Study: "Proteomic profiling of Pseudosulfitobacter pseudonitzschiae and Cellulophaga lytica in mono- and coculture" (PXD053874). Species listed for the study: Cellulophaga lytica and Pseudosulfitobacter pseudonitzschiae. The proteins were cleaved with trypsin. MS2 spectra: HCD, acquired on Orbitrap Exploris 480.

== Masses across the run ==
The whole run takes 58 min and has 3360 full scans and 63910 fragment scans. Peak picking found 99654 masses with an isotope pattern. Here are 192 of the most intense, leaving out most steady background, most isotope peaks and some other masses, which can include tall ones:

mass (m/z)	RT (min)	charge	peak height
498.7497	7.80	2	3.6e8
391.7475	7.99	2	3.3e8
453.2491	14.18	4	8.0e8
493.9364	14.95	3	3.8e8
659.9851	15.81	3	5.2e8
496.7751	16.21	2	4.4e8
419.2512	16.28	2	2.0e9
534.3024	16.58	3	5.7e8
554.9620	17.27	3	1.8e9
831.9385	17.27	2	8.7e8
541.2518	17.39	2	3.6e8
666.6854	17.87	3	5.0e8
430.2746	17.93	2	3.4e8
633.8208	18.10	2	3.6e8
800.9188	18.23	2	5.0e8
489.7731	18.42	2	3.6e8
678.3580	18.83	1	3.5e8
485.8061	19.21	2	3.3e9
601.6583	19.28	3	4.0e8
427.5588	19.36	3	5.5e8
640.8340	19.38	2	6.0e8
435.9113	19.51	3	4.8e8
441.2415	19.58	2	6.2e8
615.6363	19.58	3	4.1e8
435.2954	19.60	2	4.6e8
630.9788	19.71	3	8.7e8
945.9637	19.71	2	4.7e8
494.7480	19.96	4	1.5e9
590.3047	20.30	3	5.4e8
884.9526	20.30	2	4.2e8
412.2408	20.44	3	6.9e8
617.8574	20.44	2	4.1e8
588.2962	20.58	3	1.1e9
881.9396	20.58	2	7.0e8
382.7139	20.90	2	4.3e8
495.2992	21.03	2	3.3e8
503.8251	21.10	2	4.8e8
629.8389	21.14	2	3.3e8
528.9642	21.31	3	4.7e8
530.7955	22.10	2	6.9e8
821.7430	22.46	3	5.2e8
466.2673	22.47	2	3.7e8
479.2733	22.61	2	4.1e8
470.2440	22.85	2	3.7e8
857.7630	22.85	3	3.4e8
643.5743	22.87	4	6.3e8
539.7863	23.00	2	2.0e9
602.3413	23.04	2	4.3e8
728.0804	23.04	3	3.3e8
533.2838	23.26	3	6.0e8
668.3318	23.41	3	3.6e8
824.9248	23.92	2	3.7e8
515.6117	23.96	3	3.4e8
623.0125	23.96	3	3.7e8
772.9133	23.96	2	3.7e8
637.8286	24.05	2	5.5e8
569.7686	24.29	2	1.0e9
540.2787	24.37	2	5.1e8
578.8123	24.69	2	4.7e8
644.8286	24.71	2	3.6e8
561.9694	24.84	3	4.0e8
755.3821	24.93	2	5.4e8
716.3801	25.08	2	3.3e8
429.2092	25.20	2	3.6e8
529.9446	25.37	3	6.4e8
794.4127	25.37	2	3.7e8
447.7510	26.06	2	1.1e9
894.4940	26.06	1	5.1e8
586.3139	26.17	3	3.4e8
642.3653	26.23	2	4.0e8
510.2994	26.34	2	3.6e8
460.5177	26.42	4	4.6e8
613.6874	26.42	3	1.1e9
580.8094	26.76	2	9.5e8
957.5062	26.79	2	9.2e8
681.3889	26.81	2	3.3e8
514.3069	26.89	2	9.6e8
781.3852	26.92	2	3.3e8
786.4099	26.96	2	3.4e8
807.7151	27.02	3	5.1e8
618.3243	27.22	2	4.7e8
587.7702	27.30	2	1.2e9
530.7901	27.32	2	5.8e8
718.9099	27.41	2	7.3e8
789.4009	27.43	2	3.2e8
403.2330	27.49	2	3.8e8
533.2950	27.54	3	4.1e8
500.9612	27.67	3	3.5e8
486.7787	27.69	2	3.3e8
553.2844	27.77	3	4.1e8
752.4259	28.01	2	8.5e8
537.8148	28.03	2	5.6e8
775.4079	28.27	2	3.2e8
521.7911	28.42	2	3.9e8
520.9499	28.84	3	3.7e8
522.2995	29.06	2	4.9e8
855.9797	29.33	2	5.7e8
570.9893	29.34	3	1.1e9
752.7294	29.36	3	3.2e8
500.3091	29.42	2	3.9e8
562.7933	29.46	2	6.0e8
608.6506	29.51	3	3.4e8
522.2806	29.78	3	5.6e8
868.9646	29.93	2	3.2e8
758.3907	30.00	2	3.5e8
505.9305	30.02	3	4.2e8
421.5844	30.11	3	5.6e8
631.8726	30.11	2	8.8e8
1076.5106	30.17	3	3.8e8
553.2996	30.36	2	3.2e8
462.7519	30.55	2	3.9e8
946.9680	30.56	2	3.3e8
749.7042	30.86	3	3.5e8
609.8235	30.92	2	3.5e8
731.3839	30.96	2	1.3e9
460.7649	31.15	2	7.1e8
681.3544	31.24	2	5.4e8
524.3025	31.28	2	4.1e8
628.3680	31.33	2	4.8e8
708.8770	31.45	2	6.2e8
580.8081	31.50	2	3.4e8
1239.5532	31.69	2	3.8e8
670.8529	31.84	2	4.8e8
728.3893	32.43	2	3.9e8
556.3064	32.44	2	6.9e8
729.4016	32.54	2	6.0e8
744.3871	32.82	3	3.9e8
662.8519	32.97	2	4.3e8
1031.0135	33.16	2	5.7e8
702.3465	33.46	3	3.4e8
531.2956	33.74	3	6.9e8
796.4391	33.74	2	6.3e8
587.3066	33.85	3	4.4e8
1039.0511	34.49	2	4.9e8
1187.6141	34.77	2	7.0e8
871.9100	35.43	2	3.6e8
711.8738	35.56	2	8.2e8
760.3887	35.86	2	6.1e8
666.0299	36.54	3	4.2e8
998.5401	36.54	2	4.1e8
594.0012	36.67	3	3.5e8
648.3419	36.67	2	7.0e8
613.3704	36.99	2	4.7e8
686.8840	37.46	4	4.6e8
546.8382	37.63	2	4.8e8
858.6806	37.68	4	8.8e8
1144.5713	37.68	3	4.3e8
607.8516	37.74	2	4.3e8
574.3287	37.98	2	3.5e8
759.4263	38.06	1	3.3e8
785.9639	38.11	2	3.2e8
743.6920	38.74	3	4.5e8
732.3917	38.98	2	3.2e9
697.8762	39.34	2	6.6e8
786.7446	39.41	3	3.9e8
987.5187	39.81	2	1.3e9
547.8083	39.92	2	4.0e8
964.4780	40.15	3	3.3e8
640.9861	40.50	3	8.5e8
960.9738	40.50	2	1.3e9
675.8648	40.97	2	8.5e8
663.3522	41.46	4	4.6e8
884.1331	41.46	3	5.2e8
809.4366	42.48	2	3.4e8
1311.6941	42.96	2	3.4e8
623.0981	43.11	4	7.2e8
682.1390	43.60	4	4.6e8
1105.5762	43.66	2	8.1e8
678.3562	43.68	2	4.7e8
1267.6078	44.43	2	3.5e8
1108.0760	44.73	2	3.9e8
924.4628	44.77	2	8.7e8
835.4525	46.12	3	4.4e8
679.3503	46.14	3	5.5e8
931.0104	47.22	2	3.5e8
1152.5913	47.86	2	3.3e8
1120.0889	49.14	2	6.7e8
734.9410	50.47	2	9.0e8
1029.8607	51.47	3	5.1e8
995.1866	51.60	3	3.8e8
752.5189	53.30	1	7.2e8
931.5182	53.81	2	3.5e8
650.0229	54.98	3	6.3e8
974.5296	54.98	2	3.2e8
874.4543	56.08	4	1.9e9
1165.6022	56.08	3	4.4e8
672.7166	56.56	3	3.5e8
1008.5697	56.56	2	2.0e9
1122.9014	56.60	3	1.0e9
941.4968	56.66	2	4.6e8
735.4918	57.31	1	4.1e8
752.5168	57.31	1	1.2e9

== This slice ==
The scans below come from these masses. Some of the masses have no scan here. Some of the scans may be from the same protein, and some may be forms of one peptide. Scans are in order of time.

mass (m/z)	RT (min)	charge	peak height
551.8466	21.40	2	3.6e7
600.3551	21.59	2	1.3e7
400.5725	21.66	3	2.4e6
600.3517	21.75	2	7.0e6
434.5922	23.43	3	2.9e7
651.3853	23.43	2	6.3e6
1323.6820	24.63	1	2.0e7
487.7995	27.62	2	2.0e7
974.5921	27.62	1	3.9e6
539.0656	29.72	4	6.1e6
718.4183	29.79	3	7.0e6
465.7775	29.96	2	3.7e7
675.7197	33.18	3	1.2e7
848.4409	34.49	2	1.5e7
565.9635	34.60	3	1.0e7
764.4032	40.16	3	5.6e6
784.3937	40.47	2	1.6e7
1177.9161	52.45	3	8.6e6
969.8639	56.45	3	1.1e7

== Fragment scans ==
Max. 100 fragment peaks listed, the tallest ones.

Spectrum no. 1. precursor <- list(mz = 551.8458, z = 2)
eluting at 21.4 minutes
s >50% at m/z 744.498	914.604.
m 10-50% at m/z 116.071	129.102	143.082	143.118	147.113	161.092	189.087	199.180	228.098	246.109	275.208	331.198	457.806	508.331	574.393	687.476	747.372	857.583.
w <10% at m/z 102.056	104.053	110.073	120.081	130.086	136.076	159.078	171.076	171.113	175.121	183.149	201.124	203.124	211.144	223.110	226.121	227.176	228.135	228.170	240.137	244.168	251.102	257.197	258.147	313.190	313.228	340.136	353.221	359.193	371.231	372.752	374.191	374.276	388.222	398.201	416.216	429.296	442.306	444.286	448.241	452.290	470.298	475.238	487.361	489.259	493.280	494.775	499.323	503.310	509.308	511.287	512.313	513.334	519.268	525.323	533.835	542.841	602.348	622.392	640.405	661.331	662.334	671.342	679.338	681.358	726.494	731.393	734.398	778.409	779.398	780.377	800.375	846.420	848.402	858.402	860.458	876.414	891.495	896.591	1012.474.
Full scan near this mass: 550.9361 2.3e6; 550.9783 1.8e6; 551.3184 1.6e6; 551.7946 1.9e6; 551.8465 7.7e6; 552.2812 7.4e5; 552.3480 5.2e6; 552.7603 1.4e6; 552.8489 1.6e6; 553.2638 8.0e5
Proposed peptides:
1) STGIGLSIVKK (prob. 0.99)
From: histidine kinase (Celly_1239, F0RGN8)
Identified fragments:
y(1)-H2O 129.102
y(1)-NH3 130.086
int GI-CO 143.118
y(1) 147.113
int TG 159.078
a(2) 161.092
b(2)-H2O 171.076
int GI 171.113
b(2) 189.087
int LS 201.124
b(3)-H2O 228.098
int GIG 228.135
int VK 228.170
b(3) 246.109
y(2)-H2O 257.197
int GLS 258.147
y(2) 275.208
a(4) 331.198
b(4) 359.193
int IGLS 371.231
y(7)++ 372.752
y(3) 374.276
a(5) 388.222
b(5)-H2O 398.201
b(5) 416.216
y(8)++ 429.296
y(9)++ 457.806
y(4) 487.361
y(10)-H2O++ 499.323
y(10)++ 508.331
b(6)-H2O 511.287
p-H2O++ 542.841
y(5) 574.393
y(6) 687.476
y(7)-H2O 726.494
y(7) 744.498
y(8) 857.583
y(9)-H2O 896.591
y(9) 914.604

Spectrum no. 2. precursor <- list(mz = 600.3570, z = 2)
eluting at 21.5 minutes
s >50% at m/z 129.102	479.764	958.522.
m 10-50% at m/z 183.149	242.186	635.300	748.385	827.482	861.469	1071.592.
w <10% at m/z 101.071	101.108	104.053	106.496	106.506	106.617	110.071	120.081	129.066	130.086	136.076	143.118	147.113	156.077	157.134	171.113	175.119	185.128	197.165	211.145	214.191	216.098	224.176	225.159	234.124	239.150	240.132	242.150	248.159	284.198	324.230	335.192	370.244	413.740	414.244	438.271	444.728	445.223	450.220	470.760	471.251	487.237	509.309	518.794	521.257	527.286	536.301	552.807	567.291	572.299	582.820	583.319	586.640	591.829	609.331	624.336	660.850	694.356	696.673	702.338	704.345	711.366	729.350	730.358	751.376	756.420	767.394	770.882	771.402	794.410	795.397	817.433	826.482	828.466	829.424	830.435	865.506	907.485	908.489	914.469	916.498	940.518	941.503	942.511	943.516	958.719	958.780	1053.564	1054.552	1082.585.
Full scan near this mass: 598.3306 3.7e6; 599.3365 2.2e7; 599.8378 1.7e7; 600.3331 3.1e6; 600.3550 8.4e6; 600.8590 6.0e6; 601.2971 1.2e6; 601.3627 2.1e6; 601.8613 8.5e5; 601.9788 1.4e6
Proposed peptides:
1) KLPLLNADSTK (prob. 0.99)
From: histidine kinase (Celly_1239, F0RGN8)
Identified fragments:
a(1) 101.108
y(1)-H2O 129.102
y(1)-NH3 130.086
y(1) 147.113
int LP-CO 183.149
int LP 211.145
a(2) 214.191
b(2)-H2O 224.176
b(2)-NH3 225.159
b(2) 242.186
y(2) 248.159
int LPL 324.230
y(3) 335.192
int PLLN 438.271
y(4) 450.220
y(9)-H2O++ 470.760
y(9)-NH3++ 471.251
y(9)++ 479.764
int PLLNA 509.309
y(5) 521.257
y(10)++ 536.301
int PLLNAD 624.336
y(6) 635.300
y(7) 748.385
y(8) 861.469
y(9)-H2O 940.518
y(9)-NH3 941.503
y(9) 958.522

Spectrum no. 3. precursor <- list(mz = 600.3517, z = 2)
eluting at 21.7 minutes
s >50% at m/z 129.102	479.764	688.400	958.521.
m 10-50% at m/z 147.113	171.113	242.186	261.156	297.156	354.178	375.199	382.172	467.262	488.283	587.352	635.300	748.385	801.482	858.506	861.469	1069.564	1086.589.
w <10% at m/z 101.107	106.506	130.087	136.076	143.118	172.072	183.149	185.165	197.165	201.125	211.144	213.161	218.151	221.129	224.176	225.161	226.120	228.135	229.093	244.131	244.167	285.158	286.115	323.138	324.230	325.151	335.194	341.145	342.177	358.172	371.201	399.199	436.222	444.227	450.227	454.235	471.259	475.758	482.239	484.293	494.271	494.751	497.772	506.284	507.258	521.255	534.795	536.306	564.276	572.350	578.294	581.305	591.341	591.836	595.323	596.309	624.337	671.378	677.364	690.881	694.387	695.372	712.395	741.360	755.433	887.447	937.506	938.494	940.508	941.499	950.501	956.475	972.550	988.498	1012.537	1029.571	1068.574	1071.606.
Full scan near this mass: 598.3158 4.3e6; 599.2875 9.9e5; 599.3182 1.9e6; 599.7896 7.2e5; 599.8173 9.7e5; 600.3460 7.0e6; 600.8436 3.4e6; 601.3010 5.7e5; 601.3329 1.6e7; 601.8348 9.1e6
Same precursor as scan 2 and at about the same time. Recurring here: that scan's y(3), y(5), y(6), y(7), y(8), y(9), y(9)++ and y(10)++.
Proposed peptides:
1) KLPLLNADSTK (prob. 0.90)
From: histidine kinase (Celly_1239, F0RGN8)
Identified fragments:
a(1) 101.107
y(1)-H2O 129.102
y(1)-NH3 130.087
y(1) 147.113
b(2)-H2O 224.176
b(2)-NH3 225.161
b(2) 242.186
int LPL 324.230
y(3) 335.194
y(9)++ 479.764
y(5) 521.255
y(10)++ 536.306
p-NH3++ 591.836
int PLLNAD 624.337
y(6) 635.300
y(7) 748.385
y(8) 861.469
y(9)-H2O 940.508
y(9)-NH3 941.499
y(9) 958.521
y(10) 1071.606
Looks chimeric with: LGGNGLTVINNK, 2+, precursor 600.34. Ions: b(2) 171.113, b(3) 228.135, y(2) 261.156, b(4) 342.177, y(3) 375.199, b(5) 399.199, y(4) 488.283, y(5) 587.352, y(6) 688.400, b(8) 712.395, y(7) 801.482, y(8) 858.506, y(9) 972.550, y(10) 1029.571, y(11) 1086.589

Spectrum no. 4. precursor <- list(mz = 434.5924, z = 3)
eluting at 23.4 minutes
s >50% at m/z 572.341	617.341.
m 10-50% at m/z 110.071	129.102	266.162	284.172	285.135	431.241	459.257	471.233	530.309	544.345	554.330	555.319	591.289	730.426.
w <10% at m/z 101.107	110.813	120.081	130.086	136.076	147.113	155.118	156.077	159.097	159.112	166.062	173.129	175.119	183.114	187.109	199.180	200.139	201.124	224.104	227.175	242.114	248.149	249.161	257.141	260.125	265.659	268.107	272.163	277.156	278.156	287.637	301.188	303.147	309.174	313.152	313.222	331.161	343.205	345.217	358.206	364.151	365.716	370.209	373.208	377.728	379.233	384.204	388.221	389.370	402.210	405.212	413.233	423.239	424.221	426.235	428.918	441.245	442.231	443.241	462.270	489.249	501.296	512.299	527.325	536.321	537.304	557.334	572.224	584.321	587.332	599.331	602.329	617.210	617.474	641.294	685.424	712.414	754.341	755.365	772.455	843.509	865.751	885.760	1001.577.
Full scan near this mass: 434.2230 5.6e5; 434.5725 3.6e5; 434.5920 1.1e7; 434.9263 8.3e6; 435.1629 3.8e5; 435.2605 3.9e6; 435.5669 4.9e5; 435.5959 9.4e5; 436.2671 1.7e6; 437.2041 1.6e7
Proposed peptides:
1) KATSALISVFHK (prob. 0.99)
From: Bifunctional purine biosynthesis protein PurH (purH, F0RCD0)
Identified fragments:
a(1) 101.107
imm(H) 110.071
imm(F) 120.081
y(1)-H2O 129.102
y(1)-NH3 130.086
y(1) 147.113
int SV-CO 159.112
int IS-CO 173.129
b(2)-NH3 183.114
int SV 187.109
int LI-CO 199.180
b(2) 200.139
int IS 201.124
int LI 227.175
int ATS-H2O 242.114
y(4)-NH3++ 257.141
int ATS 260.125
y(4)++ 265.659
y(2)-H2O 266.162
int SAL 272.163
y(2) 284.172
int FH 285.135
b(3) 301.188
y(5)++ 309.174
int ATSA 331.161
y(6)++ 365.716
b(4)-H2O 370.209
int TSAL 373.208
b(8)-H2O++ 377.728
int VFH 384.204
b(4) 388.221
y(3)-H2O 413.233
p-NH3+++ 428.918
y(3) 431.241
b(5)-H2O 441.245
b(5)-NH3 442.231
b(5) 459.257
int SVFH 471.233
y(9)++ 501.296
y(4)-H2O 512.299
y(4) 530.309
a(6) 544.345
b(6)-H2O 554.330
b(6)-NH3 555.319
b(6) 572.341
y(11)++ 587.332
y(5)-H2O 599.331
y(5) 617.341
b(7) 685.424
y(6)-H2O 712.414
y(6) 730.426
b(8) 772.455
y(7) 843.509
y(9) 1001.577

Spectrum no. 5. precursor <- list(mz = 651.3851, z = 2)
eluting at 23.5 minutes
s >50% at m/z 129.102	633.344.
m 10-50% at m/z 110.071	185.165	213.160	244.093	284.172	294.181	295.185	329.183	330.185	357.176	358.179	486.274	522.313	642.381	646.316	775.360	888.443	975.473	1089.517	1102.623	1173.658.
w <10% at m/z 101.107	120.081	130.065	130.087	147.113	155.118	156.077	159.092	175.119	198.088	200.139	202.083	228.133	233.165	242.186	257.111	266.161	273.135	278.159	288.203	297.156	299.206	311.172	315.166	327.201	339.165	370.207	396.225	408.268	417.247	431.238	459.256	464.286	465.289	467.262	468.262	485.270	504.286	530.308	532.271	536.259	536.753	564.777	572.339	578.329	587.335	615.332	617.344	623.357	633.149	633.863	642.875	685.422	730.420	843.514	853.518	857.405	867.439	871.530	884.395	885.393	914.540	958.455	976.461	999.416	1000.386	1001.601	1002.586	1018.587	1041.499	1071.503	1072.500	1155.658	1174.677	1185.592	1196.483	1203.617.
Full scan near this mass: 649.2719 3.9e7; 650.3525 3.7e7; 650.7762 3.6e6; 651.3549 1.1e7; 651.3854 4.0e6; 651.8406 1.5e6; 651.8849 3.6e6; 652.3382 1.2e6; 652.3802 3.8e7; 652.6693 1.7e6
The same neutral mass as scan 4, in a different charge state and at about the same time. Recurring here: scan 4's y(1), y(2), y(3), y(4), y(5), y(6), y(7) and y(11)++.
Proposed peptides:
1) KATSALISVFHK (prob. 0.99)
From: Bifunctional purine biosynthesis protein PurH (purH, F0RCD0)
Identified fragments:
a(1) 101.107
imm(H) 110.071
imm(F) 120.081
y(1)-H2O 129.102
y(1)-NH3 130.087
y(1) 147.113
b(2) 200.139
y(2)-H2O 266.161
b(6)-NH3++ 278.159
y(2) 284.172
b(4)-H2O 370.207
y(3) 431.238
b(5) 459.256
y(4) 530.308
b(6) 572.339
b(11)++ 578.329
y(11)++ 587.335
y(5) 617.344
p-H2O++ 642.381
p-NH3++ 642.875
b(7) 685.422
y(6) 730.420
y(7) 843.514
b(9)-H2O 853.518
b(9) 871.530
y(8) 914.540
b(10) 1018.587
y(10) 1102.623
b(11) 1155.658
y(11) 1173.658
Looks chimeric with: VLNSLENDEIR, 2+, precursor 651.34. Ions: y(1) 175.119, b(2) 213.160, y(2) 288.203, b(3) 327.201, y(3) 417.247, y(4) 532.271, y(5) 646.316, y(6) 775.360, y(7) 888.443, y(8) 975.473, y(9) 1089.517

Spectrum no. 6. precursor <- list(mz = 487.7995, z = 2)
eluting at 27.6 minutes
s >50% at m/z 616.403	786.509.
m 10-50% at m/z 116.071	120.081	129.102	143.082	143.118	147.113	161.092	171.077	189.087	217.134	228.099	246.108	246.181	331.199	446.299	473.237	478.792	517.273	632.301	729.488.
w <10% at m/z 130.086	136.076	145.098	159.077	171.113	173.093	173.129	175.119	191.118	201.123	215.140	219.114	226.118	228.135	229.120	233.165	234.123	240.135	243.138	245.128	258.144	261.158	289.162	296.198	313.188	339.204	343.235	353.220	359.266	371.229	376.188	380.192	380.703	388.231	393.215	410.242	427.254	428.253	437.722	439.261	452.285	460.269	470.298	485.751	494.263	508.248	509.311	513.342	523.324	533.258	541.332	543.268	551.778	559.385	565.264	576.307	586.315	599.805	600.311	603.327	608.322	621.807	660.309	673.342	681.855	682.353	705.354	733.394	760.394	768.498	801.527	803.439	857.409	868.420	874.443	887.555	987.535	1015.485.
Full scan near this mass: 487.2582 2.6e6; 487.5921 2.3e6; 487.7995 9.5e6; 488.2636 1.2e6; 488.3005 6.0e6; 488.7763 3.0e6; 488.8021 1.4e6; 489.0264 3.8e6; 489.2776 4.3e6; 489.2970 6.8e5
Compared with scan 1, the neutral mass is about 128.09 Da lighter. Recurring here: that scan's b(2), b(3) and y(1). Moved by the same mass: scan 1's y(3) to 246.181 (y(2) here), y(4) to 359.266 (y(3) here), y(5) to 446.299 (y(4) here), y(6) to 559.385 (y(5) here), y(7) to 616.403 (y(6) here).
Proposed peptides:
1) STGIGLSIVK (prob. 0.99)
From: histidine kinase (Celly_1239, F0RGN8)
Identified fragments:
y(1)-H2O 129.102
y(1)-NH3 130.086
int GI-CO 143.118
y(1) 147.113
int TG 159.077
a(2) 161.092
b(2)-H2O 171.077
int GI 171.113
int LS-CO 173.129
b(2) 189.087
int LS 201.123
b(3)-H2O 228.099
int GIG 228.135
int GLS-H2O 240.135
b(3) 246.108
y(2) 246.181
int GLS 258.144
y(3) 359.266
int IGLS 371.229
y(4) 446.299
p-H2O++ 478.792
y(5) 559.385
y(6) 616.403
y(7) 729.488
y(8)-H2O 768.498
y(8) 786.509
y(9) 887.555
Looks chimeric with: AFINFYEGKSER, 3+, precursor 487.58. Ions: y(1) 175.119, b(2) 219.114, y(5) 576.307, y(6) 705.354, y(7) 868.420, y(8) 1015.485

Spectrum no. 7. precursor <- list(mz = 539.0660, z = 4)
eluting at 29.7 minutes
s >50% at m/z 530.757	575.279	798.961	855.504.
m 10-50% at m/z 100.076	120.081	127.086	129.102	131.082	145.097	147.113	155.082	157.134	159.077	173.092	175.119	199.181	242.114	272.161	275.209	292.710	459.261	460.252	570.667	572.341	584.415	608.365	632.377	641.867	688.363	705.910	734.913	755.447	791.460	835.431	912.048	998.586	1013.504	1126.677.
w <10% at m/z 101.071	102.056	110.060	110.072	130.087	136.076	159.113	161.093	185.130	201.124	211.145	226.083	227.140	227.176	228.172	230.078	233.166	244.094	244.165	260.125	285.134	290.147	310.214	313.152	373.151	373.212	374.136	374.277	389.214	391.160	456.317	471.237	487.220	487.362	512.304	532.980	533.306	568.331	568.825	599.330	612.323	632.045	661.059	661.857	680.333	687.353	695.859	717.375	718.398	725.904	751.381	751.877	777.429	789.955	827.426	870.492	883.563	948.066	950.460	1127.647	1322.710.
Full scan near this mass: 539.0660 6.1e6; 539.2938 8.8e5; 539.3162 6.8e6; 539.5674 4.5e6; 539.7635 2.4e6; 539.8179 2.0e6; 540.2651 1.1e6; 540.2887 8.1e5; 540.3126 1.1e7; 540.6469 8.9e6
Proposed peptides:
1) ATSALISVFHKDGLEPLVKK (prob. 0.99)
From: Bifunctional purine biosynthesis protein PurH (purH, F0RCD0)
Identified fragments:
imm(E) 102.056
imm(H) 110.072
imm(F) 120.081
y(1)-H2O 129.102
y(1)-NH3 130.087
int SA-CO 131.082
a(2) 145.097
y(1) 147.113
b(2)-H2O 155.082
int AL-CO 157.134
int SA 159.077
b(2) 173.092
int AL 185.130
int LI-CO 199.181
int IS 201.124
int PL 211.145
int LI 227.176
int VK 228.172
b(3)-H2O 242.114
b(3) 260.125
int SAL 272.161
y(2) 275.209
int FH 285.134
y(5)++ 292.710
int PLV 310.214
b(4)-H2O 313.152
int TSAL 373.212
y(3) 374.277
int SVFH 471.237
y(4) 487.362
y(14)+++ 532.980
y(15)+++ 570.667
y(5) 584.415
y(16)+++ 608.365
y(17)+++ 632.045
y(11)++ 632.377
y(18)+++ 661.059
y(12)++ 705.910
y(13)++ 755.447
y(14)-H2O++ 789.955
y(14)++ 798.961
y(15)++ 855.504
y(8) 883.563
y(16)++ 912.048
y(9) 998.586
y(10) 1126.677
Looks chimeric with: QDFLDAVDR, 2+, precursor 539.76. Ions: y(1) 175.119, b(2) 244.094, y(2) 290.147, y(3) 389.214, b(3) 391.160, y(4) 460.252, y(5) 575.279, y(6) 688.363, y(7) 835.431, y(8) 950.460

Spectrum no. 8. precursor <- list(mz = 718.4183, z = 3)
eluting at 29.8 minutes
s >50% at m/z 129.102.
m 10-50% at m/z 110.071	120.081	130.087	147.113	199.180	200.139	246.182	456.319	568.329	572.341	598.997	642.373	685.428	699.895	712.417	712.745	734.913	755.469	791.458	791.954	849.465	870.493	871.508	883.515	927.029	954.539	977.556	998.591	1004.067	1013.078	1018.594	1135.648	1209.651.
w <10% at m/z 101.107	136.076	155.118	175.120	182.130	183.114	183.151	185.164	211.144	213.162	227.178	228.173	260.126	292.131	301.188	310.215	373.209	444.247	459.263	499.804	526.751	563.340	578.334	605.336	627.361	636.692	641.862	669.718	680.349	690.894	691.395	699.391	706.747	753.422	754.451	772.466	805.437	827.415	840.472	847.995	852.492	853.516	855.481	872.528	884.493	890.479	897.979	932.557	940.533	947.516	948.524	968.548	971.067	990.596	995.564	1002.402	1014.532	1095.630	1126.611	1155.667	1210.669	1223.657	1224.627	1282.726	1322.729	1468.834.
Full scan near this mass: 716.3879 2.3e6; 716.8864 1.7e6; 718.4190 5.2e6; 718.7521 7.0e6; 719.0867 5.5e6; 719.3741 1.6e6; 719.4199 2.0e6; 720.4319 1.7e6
Compared with scan 5, the neutral mass is about 851.48 Da heavier. Recurring here: scan 5's b(2), b(5), b(6), b(7), b(10), b(11), b(11)++ and y(1). Shifted by that mass, divided by the ion's charge: scan 5's y(2) to 1135.648 (y(10) here), y(3) to 1282.726 (y(11) here), y(5) to 1468.834 (y(13) here), y(11)++ to 1013.078 (y(19)++ here).
Proposed peptides:
1) KATSALISVFHKDGLEPLVK (prob. 0.99)
From: Bifunctional purine biosynthesis protein PurH (purH, F0RCD0)
Identified fragments:
a(1) 101.107
imm(H) 110.071
imm(F) 120.081
y(1)-H2O 129.102
y(1)-NH3 130.087
y(1) 147.113
b(2)-H2O 182.130
b(2)-NH3 183.114
int PL-CO 183.151
int LV-CO 185.164
int LI-CO 199.180
b(2) 200.139
int PL 211.144
int LV 213.162
int LI 227.178
y(2)-H2O 228.173
y(2) 246.182
int ATS 260.126
b(3) 301.188
int PLV 310.215
int TSAL 373.209
y(4) 456.319
b(5) 459.263
y(9)++ 499.804
y(10)++ 568.329
b(6) 572.341
b(11)++ 578.334
y(11)++ 641.862
b(12)++ 642.373
b(7) 685.428
b(13)-H2O++ 690.894
y(12)++ 691.395
b(13)++ 699.895
p-H2O+++ 712.417
p-NH3+++ 712.745
y(13)++ 734.913
b(8)-H2O 754.451
y(7) 755.469
b(8) 772.466
y(14)++ 791.458
y(14)++ M+1 791.954
b(16)-H2O++ 840.472
y(15)++ 847.995
b(16)++ 849.465
y(8)-H2O 852.492
b(9)-H2O 853.516
y(8) 870.493
y(16)++ 883.515
b(17)++ 897.979
y(17)++ 927.029
b(18)++ 954.539
y(18)-H2O++ 968.548
y(18)++ 977.556
a(10) 990.596
b(19)-NH3++ 995.564
y(9) 998.591
b(19)++ 1004.067
y(19)++ 1013.078
b(10) 1018.594
y(10) 1135.648
b(11) 1155.667
y(11) 1282.726
y(13) 1468.834

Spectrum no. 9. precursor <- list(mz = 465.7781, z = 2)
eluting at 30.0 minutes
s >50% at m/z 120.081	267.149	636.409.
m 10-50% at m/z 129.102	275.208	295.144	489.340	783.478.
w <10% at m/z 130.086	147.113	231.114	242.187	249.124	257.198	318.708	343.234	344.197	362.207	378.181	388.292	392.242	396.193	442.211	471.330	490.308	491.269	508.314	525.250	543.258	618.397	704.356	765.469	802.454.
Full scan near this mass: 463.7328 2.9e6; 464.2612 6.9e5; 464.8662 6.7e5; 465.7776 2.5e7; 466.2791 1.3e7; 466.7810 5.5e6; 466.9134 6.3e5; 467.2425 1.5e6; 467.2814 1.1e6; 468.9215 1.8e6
Proposed peptides:
1) FFFTLKK (prob. 0.99)
From: histidine kinase (Celly_1239, F0RGN8)
Identified fragments:
imm(F) 120.081
y(1)-H2O 129.102
y(1)-NH3 130.086
y(1) 147.113
int FT-H2O 231.114
int LK 242.187
int FT 249.124
y(2)-H2O 257.198
a(2) 267.149
y(2) 275.208
b(2) 295.144
y(5)++ 318.708
int TLK 343.234
int FTL-H2O 344.197
int FTL 362.207
int FFT-H2O 378.181
y(3) 388.292
y(6)++ 392.242
int FFT 396.193
b(3) 442.211
y(4)-H2O 471.330
y(4) 489.340
b(4)-H2O 525.250
b(4) 543.258
y(5)-H2O 618.397
y(5) 636.409
y(6)-H2O 765.469
y(6) 783.478

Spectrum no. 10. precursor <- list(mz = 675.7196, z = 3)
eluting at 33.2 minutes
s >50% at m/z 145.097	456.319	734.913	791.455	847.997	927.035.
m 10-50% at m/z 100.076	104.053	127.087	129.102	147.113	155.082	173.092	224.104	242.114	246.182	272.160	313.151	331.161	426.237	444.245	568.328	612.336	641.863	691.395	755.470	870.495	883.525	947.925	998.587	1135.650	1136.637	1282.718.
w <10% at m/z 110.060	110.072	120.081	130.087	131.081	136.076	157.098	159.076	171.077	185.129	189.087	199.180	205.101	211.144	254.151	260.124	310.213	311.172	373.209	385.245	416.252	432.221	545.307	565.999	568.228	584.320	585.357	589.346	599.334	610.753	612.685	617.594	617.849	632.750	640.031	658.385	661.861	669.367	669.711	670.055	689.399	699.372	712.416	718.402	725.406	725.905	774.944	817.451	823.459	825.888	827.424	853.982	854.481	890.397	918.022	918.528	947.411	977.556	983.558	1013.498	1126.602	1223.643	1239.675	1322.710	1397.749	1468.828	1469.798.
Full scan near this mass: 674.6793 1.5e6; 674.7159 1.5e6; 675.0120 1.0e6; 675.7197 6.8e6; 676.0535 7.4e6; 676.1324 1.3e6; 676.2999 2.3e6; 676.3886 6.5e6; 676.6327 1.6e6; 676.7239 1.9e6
Compared with scan 8, the neutral mass is about 128.10 Da lighter. Recurring here: scan 8's y(11)++, y(12)++, y(13), y(13)++, y(14)++, y(15)++, y(17)++ and y(18)++. Moved by the same mass: scan 8's b(3) to 173.092 (b(2) here), b(5) to 331.161 (b(4) here), b(6) to 444.245 (b(5) here).
Proposed peptides:
1) ATSALISVFHKDGLEPLVK (prob. 0.99)
From: Bifunctional purine biosynthesis protein PurH (purH, F0RCD0)
Identified fragments:
imm(H) 110.072
imm(F) 120.081
y(1)-H2O 129.102
y(1)-NH3 130.087
int SA-CO 131.081
a(2) 145.097
y(1) 147.113
b(2)-H2O 155.082
int SA 159.076
int TS-H2O 171.077
b(2) 173.092
int AL 185.129
int TS 189.087
int PL 211.144
b(3)-H2O 242.114
y(2) 246.182
int SAL-H2O 254.151
b(3) 260.124
int SAL 272.160
int PLV 310.213
b(4)-H2O 313.151
b(4) 331.161
int TSAL 373.209
int SALI 385.245
a(5) 416.252
b(5)-H2O 426.237
b(5) 444.245
y(4) 456.319
y(10)++ 568.328
y(5) 585.357
y(16)+++ 589.346
y(11)++ 641.863
p-H2O+++ 669.711
y(12)++ 691.395
y(13)-H2O++ 725.905
y(13)++ 734.913
y(7) 755.470
y(14)++ 791.455
y(15)++ 847.997
y(8) 870.495
y(17)-H2O++ 918.022
y(17)-H2O++ M+1 918.528
y(17)++ 927.035
y(18)++ 977.556
y(9) 998.587
y(10) 1135.650
y(11) 1282.718
y(13) 1468.828

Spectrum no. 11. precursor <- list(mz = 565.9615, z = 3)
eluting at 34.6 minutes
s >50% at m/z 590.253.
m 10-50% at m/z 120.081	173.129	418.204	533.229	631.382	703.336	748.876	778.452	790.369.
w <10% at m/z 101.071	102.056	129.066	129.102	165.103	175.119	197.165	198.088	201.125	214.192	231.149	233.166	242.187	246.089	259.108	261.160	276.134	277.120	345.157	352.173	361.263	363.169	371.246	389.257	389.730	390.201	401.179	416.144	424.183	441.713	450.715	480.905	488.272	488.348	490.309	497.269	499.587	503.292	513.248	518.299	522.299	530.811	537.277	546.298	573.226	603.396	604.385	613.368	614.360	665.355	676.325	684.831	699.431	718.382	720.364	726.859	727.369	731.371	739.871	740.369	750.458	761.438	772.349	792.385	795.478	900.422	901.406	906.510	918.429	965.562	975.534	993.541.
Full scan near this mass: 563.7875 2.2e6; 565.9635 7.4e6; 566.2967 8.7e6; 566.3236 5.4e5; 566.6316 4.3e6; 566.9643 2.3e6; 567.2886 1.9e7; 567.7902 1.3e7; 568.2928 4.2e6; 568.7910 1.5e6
Proposed peptides:
1) KIFEIFQSIGDNER (prob. 0.99)
From: histidine kinase (Celly_1239, F0RGN8)
Identified fragments:
imm(Q) 101.071
imm(E) 102.056
imm(F) 120.081
int SI-CO 173.129
y(1) 175.119
int SI 201.125
a(2) 214.192
int IF-CO 233.166
b(2) 242.187
int FE-H2O 259.108
int IF 261.160
int FQ 276.134
int FE 277.120
int FQS-H2O 345.157
y(6)++ 352.173
a(3) 361.263
int FQS 363.169
b(3)-H2O 371.246
b(3) 389.257
b(6)++ 389.730
int IFE 390.201
y(3)-NH3 401.179
int GDNE 416.144
y(3) 418.204
y(8)-H2O++ 450.715
b(8)-H2O++ 488.272
b(8)++ 497.269
b(4) 518.299
y(4) 533.229
y(5)-NH3 573.226
y(5) 590.253
b(5)-H2O 613.368
b(5)-NH3 614.360
b(5) 631.382
y(6) 703.336
a(6) 750.458
b(6) 778.452
y(7) 790.369
y(8)-H2O 900.422
y(8)-NH3 901.406
b(7) 906.510
y(8) 918.429
b(8)-H2O 975.534
b(8) 993.541

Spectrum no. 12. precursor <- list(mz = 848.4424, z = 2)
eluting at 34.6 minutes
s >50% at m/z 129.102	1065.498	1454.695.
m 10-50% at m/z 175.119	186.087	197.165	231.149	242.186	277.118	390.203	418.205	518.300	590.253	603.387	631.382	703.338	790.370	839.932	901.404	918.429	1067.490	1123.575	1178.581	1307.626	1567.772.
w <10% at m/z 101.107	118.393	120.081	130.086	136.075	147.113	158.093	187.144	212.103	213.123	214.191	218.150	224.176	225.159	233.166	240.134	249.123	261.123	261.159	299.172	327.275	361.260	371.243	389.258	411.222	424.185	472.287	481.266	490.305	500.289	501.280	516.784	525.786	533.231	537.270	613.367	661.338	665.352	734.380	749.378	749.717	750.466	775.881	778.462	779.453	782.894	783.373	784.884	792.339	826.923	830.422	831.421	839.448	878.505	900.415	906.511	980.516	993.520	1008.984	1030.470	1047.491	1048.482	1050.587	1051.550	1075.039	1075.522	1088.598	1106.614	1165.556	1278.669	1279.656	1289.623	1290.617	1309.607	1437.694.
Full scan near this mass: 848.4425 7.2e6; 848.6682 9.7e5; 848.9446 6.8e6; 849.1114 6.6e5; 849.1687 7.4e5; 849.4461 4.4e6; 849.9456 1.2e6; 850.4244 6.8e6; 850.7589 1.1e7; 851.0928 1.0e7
The same neutral mass as scan 11, in a different charge state and at about the same time. Shared peaks include scan 11's b(7), y(1), y(3), y(4), y(5), y(6), y(7) and y(8).
Proposed peptides:
1) KIFEIFQSIGDNER (prob. 0.99)
From: histidine kinase (Celly_1239, F0RGN8)
Identified fragments:
a(1) 101.107
imm(F) 120.081
y(1)-NH3 158.093
y(1) 175.119
a(2) 214.191
b(2)-H2O 224.176
b(2)-NH3 225.159
int IF-CO 233.166
b(2) 242.186
int FE-CO 249.123
int IF 261.159
int FE 277.118
a(3) 361.260
b(3)-H2O 371.243
b(3) 389.258
int IFE 390.203
y(3) 418.205
a(4) 490.305
b(4)-H2O 500.289
b(4) 518.300
y(4) 533.231
int FEIF 537.270
y(5) 590.253
a(5) 603.387
b(5)-H2O 613.367
b(5) 631.382
y(6) 703.338
y(13)-NH3++ 775.881
y(7) 790.370
p-NH3++ 839.932
y(8)-H2O 900.415
y(8)-NH3 901.404
b(7) 906.511
y(8) 918.429
y(9)-H2O 1047.491
y(9)-NH3 1048.482
y(9) 1065.498
y(10) 1178.581
b(11) 1278.669
y(11)-H2O 1289.623
y(11)-H2O M+1 1290.617
y(11) 1307.626
y(12) 1454.695
y(13) 1567.772

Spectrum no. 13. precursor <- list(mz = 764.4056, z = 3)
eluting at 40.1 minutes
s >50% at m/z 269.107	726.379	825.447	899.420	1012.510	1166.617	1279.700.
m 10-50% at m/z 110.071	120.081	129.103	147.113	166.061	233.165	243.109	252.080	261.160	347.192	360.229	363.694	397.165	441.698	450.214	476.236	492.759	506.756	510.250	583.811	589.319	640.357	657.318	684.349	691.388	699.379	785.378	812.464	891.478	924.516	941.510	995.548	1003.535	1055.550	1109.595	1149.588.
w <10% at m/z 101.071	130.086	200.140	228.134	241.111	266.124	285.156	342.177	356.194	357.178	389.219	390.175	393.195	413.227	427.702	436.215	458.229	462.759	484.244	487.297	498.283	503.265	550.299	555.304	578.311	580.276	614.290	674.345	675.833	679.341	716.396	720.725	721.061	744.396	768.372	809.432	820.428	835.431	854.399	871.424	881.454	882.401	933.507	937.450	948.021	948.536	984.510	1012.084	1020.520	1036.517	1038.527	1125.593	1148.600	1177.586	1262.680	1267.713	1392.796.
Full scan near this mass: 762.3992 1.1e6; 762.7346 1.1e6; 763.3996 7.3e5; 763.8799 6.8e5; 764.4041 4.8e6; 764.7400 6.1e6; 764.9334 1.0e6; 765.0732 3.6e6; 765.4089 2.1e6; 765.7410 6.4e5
Proposed peptides:
1) MHQLFQNIIGNAVVHIEAEK (prob. 0.99)
From: histidine kinase (Celly_1239, F0RGN8)
Identified fragments:
imm(Q) 101.071
imm(H) 110.071
imm(F) 120.081
y(1)-H2O 129.103
y(1)-NH3 130.086
y(1) 147.113
int NI-CO 200.140
int NI 228.134
int LF-CO 233.165
a(2) 241.111
int QN 243.109
int LF 261.160
int HQ 266.124
b(2) 269.107
int IGN 285.156
int GNAV 342.177
y(3) 347.192
int QNI 356.194
y(6)++ 363.694
int QLF 389.219
int FQN 390.175
b(6)++ 393.195
b(3) 397.165
y(7)++ 413.227
b(7)-NH3++ 441.698
b(7)++ 450.214
y(4)-H2O 458.229
y(8)++ 462.759
y(4) 476.236
y(9)++ 498.283
int LFQN 503.265
b(8)++ 506.756
b(4) 510.250
y(10)++ 555.304
y(11)++ 583.811
y(5) 589.319
y(12)++ 640.357
b(5) 657.318
b(12)-NH3++ 675.833
b(12)++ 684.349
y(19)+++ 720.725
y(19)+++ M+1 721.061
y(6) 726.379
b(6) 785.378
y(15)-NH3++ 809.432
y(7) 825.447
a(7) 871.424
b(7)-NH3 882.401
y(16)++ 891.478
b(7) 899.420
y(8) 924.516
y(17)++ 948.021
a(8) 984.510
y(9) 995.548
y(18)-NH3++ 1003.535
b(8) 1012.510
y(10) 1109.595
b(9) 1125.593
y(11)-H2O 1148.600
y(11)-NH3 1149.588
y(11) 1166.617
y(12)-NH3 1262.680
y(12) 1279.700
y(13) 1392.796

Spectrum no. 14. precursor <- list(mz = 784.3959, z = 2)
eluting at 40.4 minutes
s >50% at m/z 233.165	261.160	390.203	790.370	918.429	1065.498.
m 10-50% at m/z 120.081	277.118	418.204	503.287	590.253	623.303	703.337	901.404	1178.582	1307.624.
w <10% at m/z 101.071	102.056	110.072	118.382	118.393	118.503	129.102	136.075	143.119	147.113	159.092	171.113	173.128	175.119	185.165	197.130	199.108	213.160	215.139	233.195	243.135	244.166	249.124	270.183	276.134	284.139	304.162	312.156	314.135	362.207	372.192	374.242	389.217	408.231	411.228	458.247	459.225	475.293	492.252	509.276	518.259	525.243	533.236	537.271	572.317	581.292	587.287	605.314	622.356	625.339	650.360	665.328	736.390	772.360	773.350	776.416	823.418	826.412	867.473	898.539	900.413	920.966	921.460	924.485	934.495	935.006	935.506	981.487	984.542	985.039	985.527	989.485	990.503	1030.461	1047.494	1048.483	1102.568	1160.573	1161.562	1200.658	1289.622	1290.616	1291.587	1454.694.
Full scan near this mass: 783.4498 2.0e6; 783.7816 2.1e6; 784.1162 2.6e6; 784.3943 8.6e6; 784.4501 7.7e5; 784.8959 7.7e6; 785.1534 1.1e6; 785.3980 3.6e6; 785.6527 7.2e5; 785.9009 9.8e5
Relative to scan 11, the neutral mass is about 128.09 Da lighter. Recurring here: that scan's y(1), y(3), y(4), y(5), y(6), y(7) and y(8). Shifted by that mass: that scan's b(4) to 390.203 (b(3) here), b(5) to 503.287 (b(4) here), b(6) to 650.360 (b(5) here).
Proposed peptides:
1) IFEIFQSIGDNER (prob. 0.99)
From: histidine kinase (Celly_1239, F0RGN8)
Identified fragments:
imm(Q) 101.071
imm(E) 102.056
imm(F) 120.081
int IG-CO 143.119
int IG 171.113
y(1) 175.119
int EI-CO 215.139
a(2) 233.165
int EI 243.135
int FE-CO 249.124
b(2) 261.160
int FQ 276.134
int FE 277.118
y(2) 304.162
a(3) 362.207
b(3)-H2O 372.192
int IFQ 389.217
b(3) 390.203
y(3) 418.204
a(4) 475.293
b(4) 503.287
int EIFQ 518.259
y(4) 533.236
int FEIF 537.271
y(5) 590.253
a(5) 622.356
b(5) 650.360
y(6) 703.337
y(7)-H2O 772.360
y(7)-NH3 773.350
y(7) 790.370
y(8)-H2O 900.413
y(8)-NH3 901.404
y(8) 918.429
y(9)-H2O 1047.494
y(9) 1065.498
y(10)-H2O 1160.573
y(10)-NH3 1161.562
y(10) 1178.582
y(11)-H2O 1289.622
y(11)-H2O M+1 1290.616
y(11) 1307.624
y(12) 1454.694

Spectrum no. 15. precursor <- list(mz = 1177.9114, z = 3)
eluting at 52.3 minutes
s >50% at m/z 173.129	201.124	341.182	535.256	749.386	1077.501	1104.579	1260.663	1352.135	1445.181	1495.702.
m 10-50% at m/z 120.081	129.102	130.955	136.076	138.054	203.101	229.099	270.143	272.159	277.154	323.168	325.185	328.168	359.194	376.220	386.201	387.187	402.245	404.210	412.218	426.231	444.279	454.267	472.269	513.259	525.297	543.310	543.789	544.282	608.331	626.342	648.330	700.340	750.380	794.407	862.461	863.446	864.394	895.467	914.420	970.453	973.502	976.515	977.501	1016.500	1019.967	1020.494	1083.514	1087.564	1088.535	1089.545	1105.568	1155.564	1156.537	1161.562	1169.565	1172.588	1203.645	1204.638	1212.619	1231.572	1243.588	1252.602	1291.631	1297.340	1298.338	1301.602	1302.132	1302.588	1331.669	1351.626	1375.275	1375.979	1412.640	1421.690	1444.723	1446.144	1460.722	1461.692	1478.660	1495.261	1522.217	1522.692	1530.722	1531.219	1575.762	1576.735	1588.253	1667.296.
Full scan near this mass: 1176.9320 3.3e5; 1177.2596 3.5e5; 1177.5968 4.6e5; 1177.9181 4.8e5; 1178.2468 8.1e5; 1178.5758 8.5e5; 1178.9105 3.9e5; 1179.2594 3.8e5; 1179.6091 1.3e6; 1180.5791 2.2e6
Proposed peptides:
1) SISALATWTYEDYKDVLDEAGVQNLTLMQEK (prob. 0.99)
From: histidine kinase (Celly_1239, F0RGN8)
Identified fragments:
y(1)-H2O 129.102
imm(Y) 136.076
a(2) 173.129
b(2) 201.124
b(3)-H2O 270.143
int ISA 272.159
b(4)-H2O 341.182
b(4) 359.194
y(3)-H2O 386.201
y(3)-NH3 387.187
y(3) 404.210
a(5) 444.279
b(5)-H2O 454.267
b(5) 472.269
b(6)-H2O 525.297
y(4) 535.256
b(6) 543.310
y(9)-H2O++ 543.789
y(9)-NH3++ 544.282
b(7)-H2O 626.342
y(5) 648.330
y(6) 749.386
y(7) 862.461
b(15)-NH3++ 864.394
b(17)-NH3++ 970.453
y(8) 976.515
y(9)-NH3 1087.564
y(19)-H2O++ 1088.535
y(9) 1104.579
b(21)-NH3++ 1156.537
y(10) 1203.645
y(10) M+1 1204.638
y(11) 1260.663
y(23)++ 1351.626
y(13) 1460.722
y(26)-NH3++ 1522.217
y(26)++ 1530.722
y(26)++ M+1 1531.219
y(14) 1575.762

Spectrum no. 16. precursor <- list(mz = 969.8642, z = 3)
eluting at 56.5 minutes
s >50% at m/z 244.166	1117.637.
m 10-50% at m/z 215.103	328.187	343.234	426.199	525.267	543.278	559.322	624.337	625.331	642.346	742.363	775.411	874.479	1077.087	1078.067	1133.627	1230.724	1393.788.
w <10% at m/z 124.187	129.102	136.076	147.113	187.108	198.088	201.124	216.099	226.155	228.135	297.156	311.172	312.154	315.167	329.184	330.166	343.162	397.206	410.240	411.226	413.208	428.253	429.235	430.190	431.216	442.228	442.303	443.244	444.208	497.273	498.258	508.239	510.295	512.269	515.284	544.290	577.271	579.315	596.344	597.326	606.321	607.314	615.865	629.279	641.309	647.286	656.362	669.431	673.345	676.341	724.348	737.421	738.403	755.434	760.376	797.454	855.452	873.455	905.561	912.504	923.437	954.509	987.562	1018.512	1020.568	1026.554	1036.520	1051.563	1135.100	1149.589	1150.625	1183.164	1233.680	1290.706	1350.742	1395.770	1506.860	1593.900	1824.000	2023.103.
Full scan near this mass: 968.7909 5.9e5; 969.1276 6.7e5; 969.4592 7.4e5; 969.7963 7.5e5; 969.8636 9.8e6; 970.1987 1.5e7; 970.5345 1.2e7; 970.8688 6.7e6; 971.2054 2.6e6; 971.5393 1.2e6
Proposed peptides:
1) VDLNTVITDITESIYIPDHVQVVVPK (prob. 0.99)
From: histidine kinase (Celly_1239, F0RGN8)
Identified fragments:
y(1)-H2O 129.102
imm(Y) 136.076
y(1) 147.113
a(2) 187.108
int NT-H2O 198.088
int TV 201.124
b(2) 215.103
int NT 216.099
y(2)-H2O 226.155
int LN 228.135
y(2) 244.166
int NTV-H2O 297.156
int LNT-H2O 311.172
int ITD-H2O 312.154
int NTV 315.167
b(3) 328.187
int LNT 329.184
int ITD 330.166
int DLN 343.162
y(3) 343.234
int LNTV 428.253
int VITD 429.235
int TDIT 431.216
b(4) 442.228
y(4) 442.303
int DLNT 444.208
a(5) 515.284
b(5)-H2O 525.267
b(5) 543.278
y(10)++ 559.322
int PDHVQ 577.271
y(11)++ 615.865
b(6)-H2O 624.337
b(6) 642.346
y(6) 669.431
int PDHVQV 676.341
b(7)-H2O 737.421
b(7)-NH3 738.403
b(7) 755.434
y(14)++ 797.454
y(8) 905.561
y(16)++ 912.504
y(18)++ 1026.554
y(19)++ 1077.087
y(10) 1117.637
y(20)++ 1133.627
y(21)++ 1183.164
y(11) 1230.724
y(22)++ 1233.680
y(23)++ 1290.706
y(12) 1393.788
y(13) 1506.860
y(14) 1593.900
y(16) 1824.000

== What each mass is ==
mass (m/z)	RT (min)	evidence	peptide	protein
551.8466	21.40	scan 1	STGIGLSIVKK	histidine kinase (F0RGN8)
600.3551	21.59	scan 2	KLPLLNADSTK	histidine kinase (F0RGN8)
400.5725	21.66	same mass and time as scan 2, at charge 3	KLPLLNADSTK	histidine kinase (F0RGN8)
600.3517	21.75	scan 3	KLPLLNADSTK	histidine kinase (F0RGN8)
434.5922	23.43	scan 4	KATSALISVFHK	purH
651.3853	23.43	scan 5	KATSALISVFHK	purH
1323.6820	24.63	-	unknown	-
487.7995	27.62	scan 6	STGIGLSIVK	histidine kinase (F0RGN8)
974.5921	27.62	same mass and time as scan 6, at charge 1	STGIGLSIVK	histidine kinase (F0RGN8)
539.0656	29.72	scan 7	ATSALISVFHKDGLEPLVKK	purH
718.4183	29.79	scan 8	KATSALISVFHKDGLEPLVK	purH
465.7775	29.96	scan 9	FFFTLKK	histidine kinase (F0RGN8)
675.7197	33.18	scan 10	ATSALISVFHKDGLEPLVK	purH
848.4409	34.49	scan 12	KIFEIFQSIGDNER	histidine kinase (F0RGN8)
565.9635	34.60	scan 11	KIFEIFQSIGDNER	histidine kinase (F0RGN8)
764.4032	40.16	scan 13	MHQLFQNIIGNAVVHIEAEK	histidine kinase (F0RGN8)
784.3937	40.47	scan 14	IFEIFQSIGDNER	histidine kinase (F0RGN8)
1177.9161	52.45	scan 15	SISALATWTYEDYKDVLDEAGVQNLTLMQEK	histidine kinase (F0RGN8)
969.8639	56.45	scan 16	VDLNTVITDITESIYIPDHVQVVVPK	histidine kinase (F0RGN8)

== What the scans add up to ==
- Scans 1, 2, 3, 6, 9, 11, 12, 13, 14, 15 and 16: 9 peptides of histidine kinase (Celly_1239, F0RGN8). These scans cover residues 460-490, 517-573, 605-629 and 650-656 of its 660 residues.
- Scans 4, 5, 7, 8 and 10: 4 peptides of Bifunctional purine biosynthesis protein PurH (purH, F0RCD0). These scans cover residues 6-26 of its 510 residues.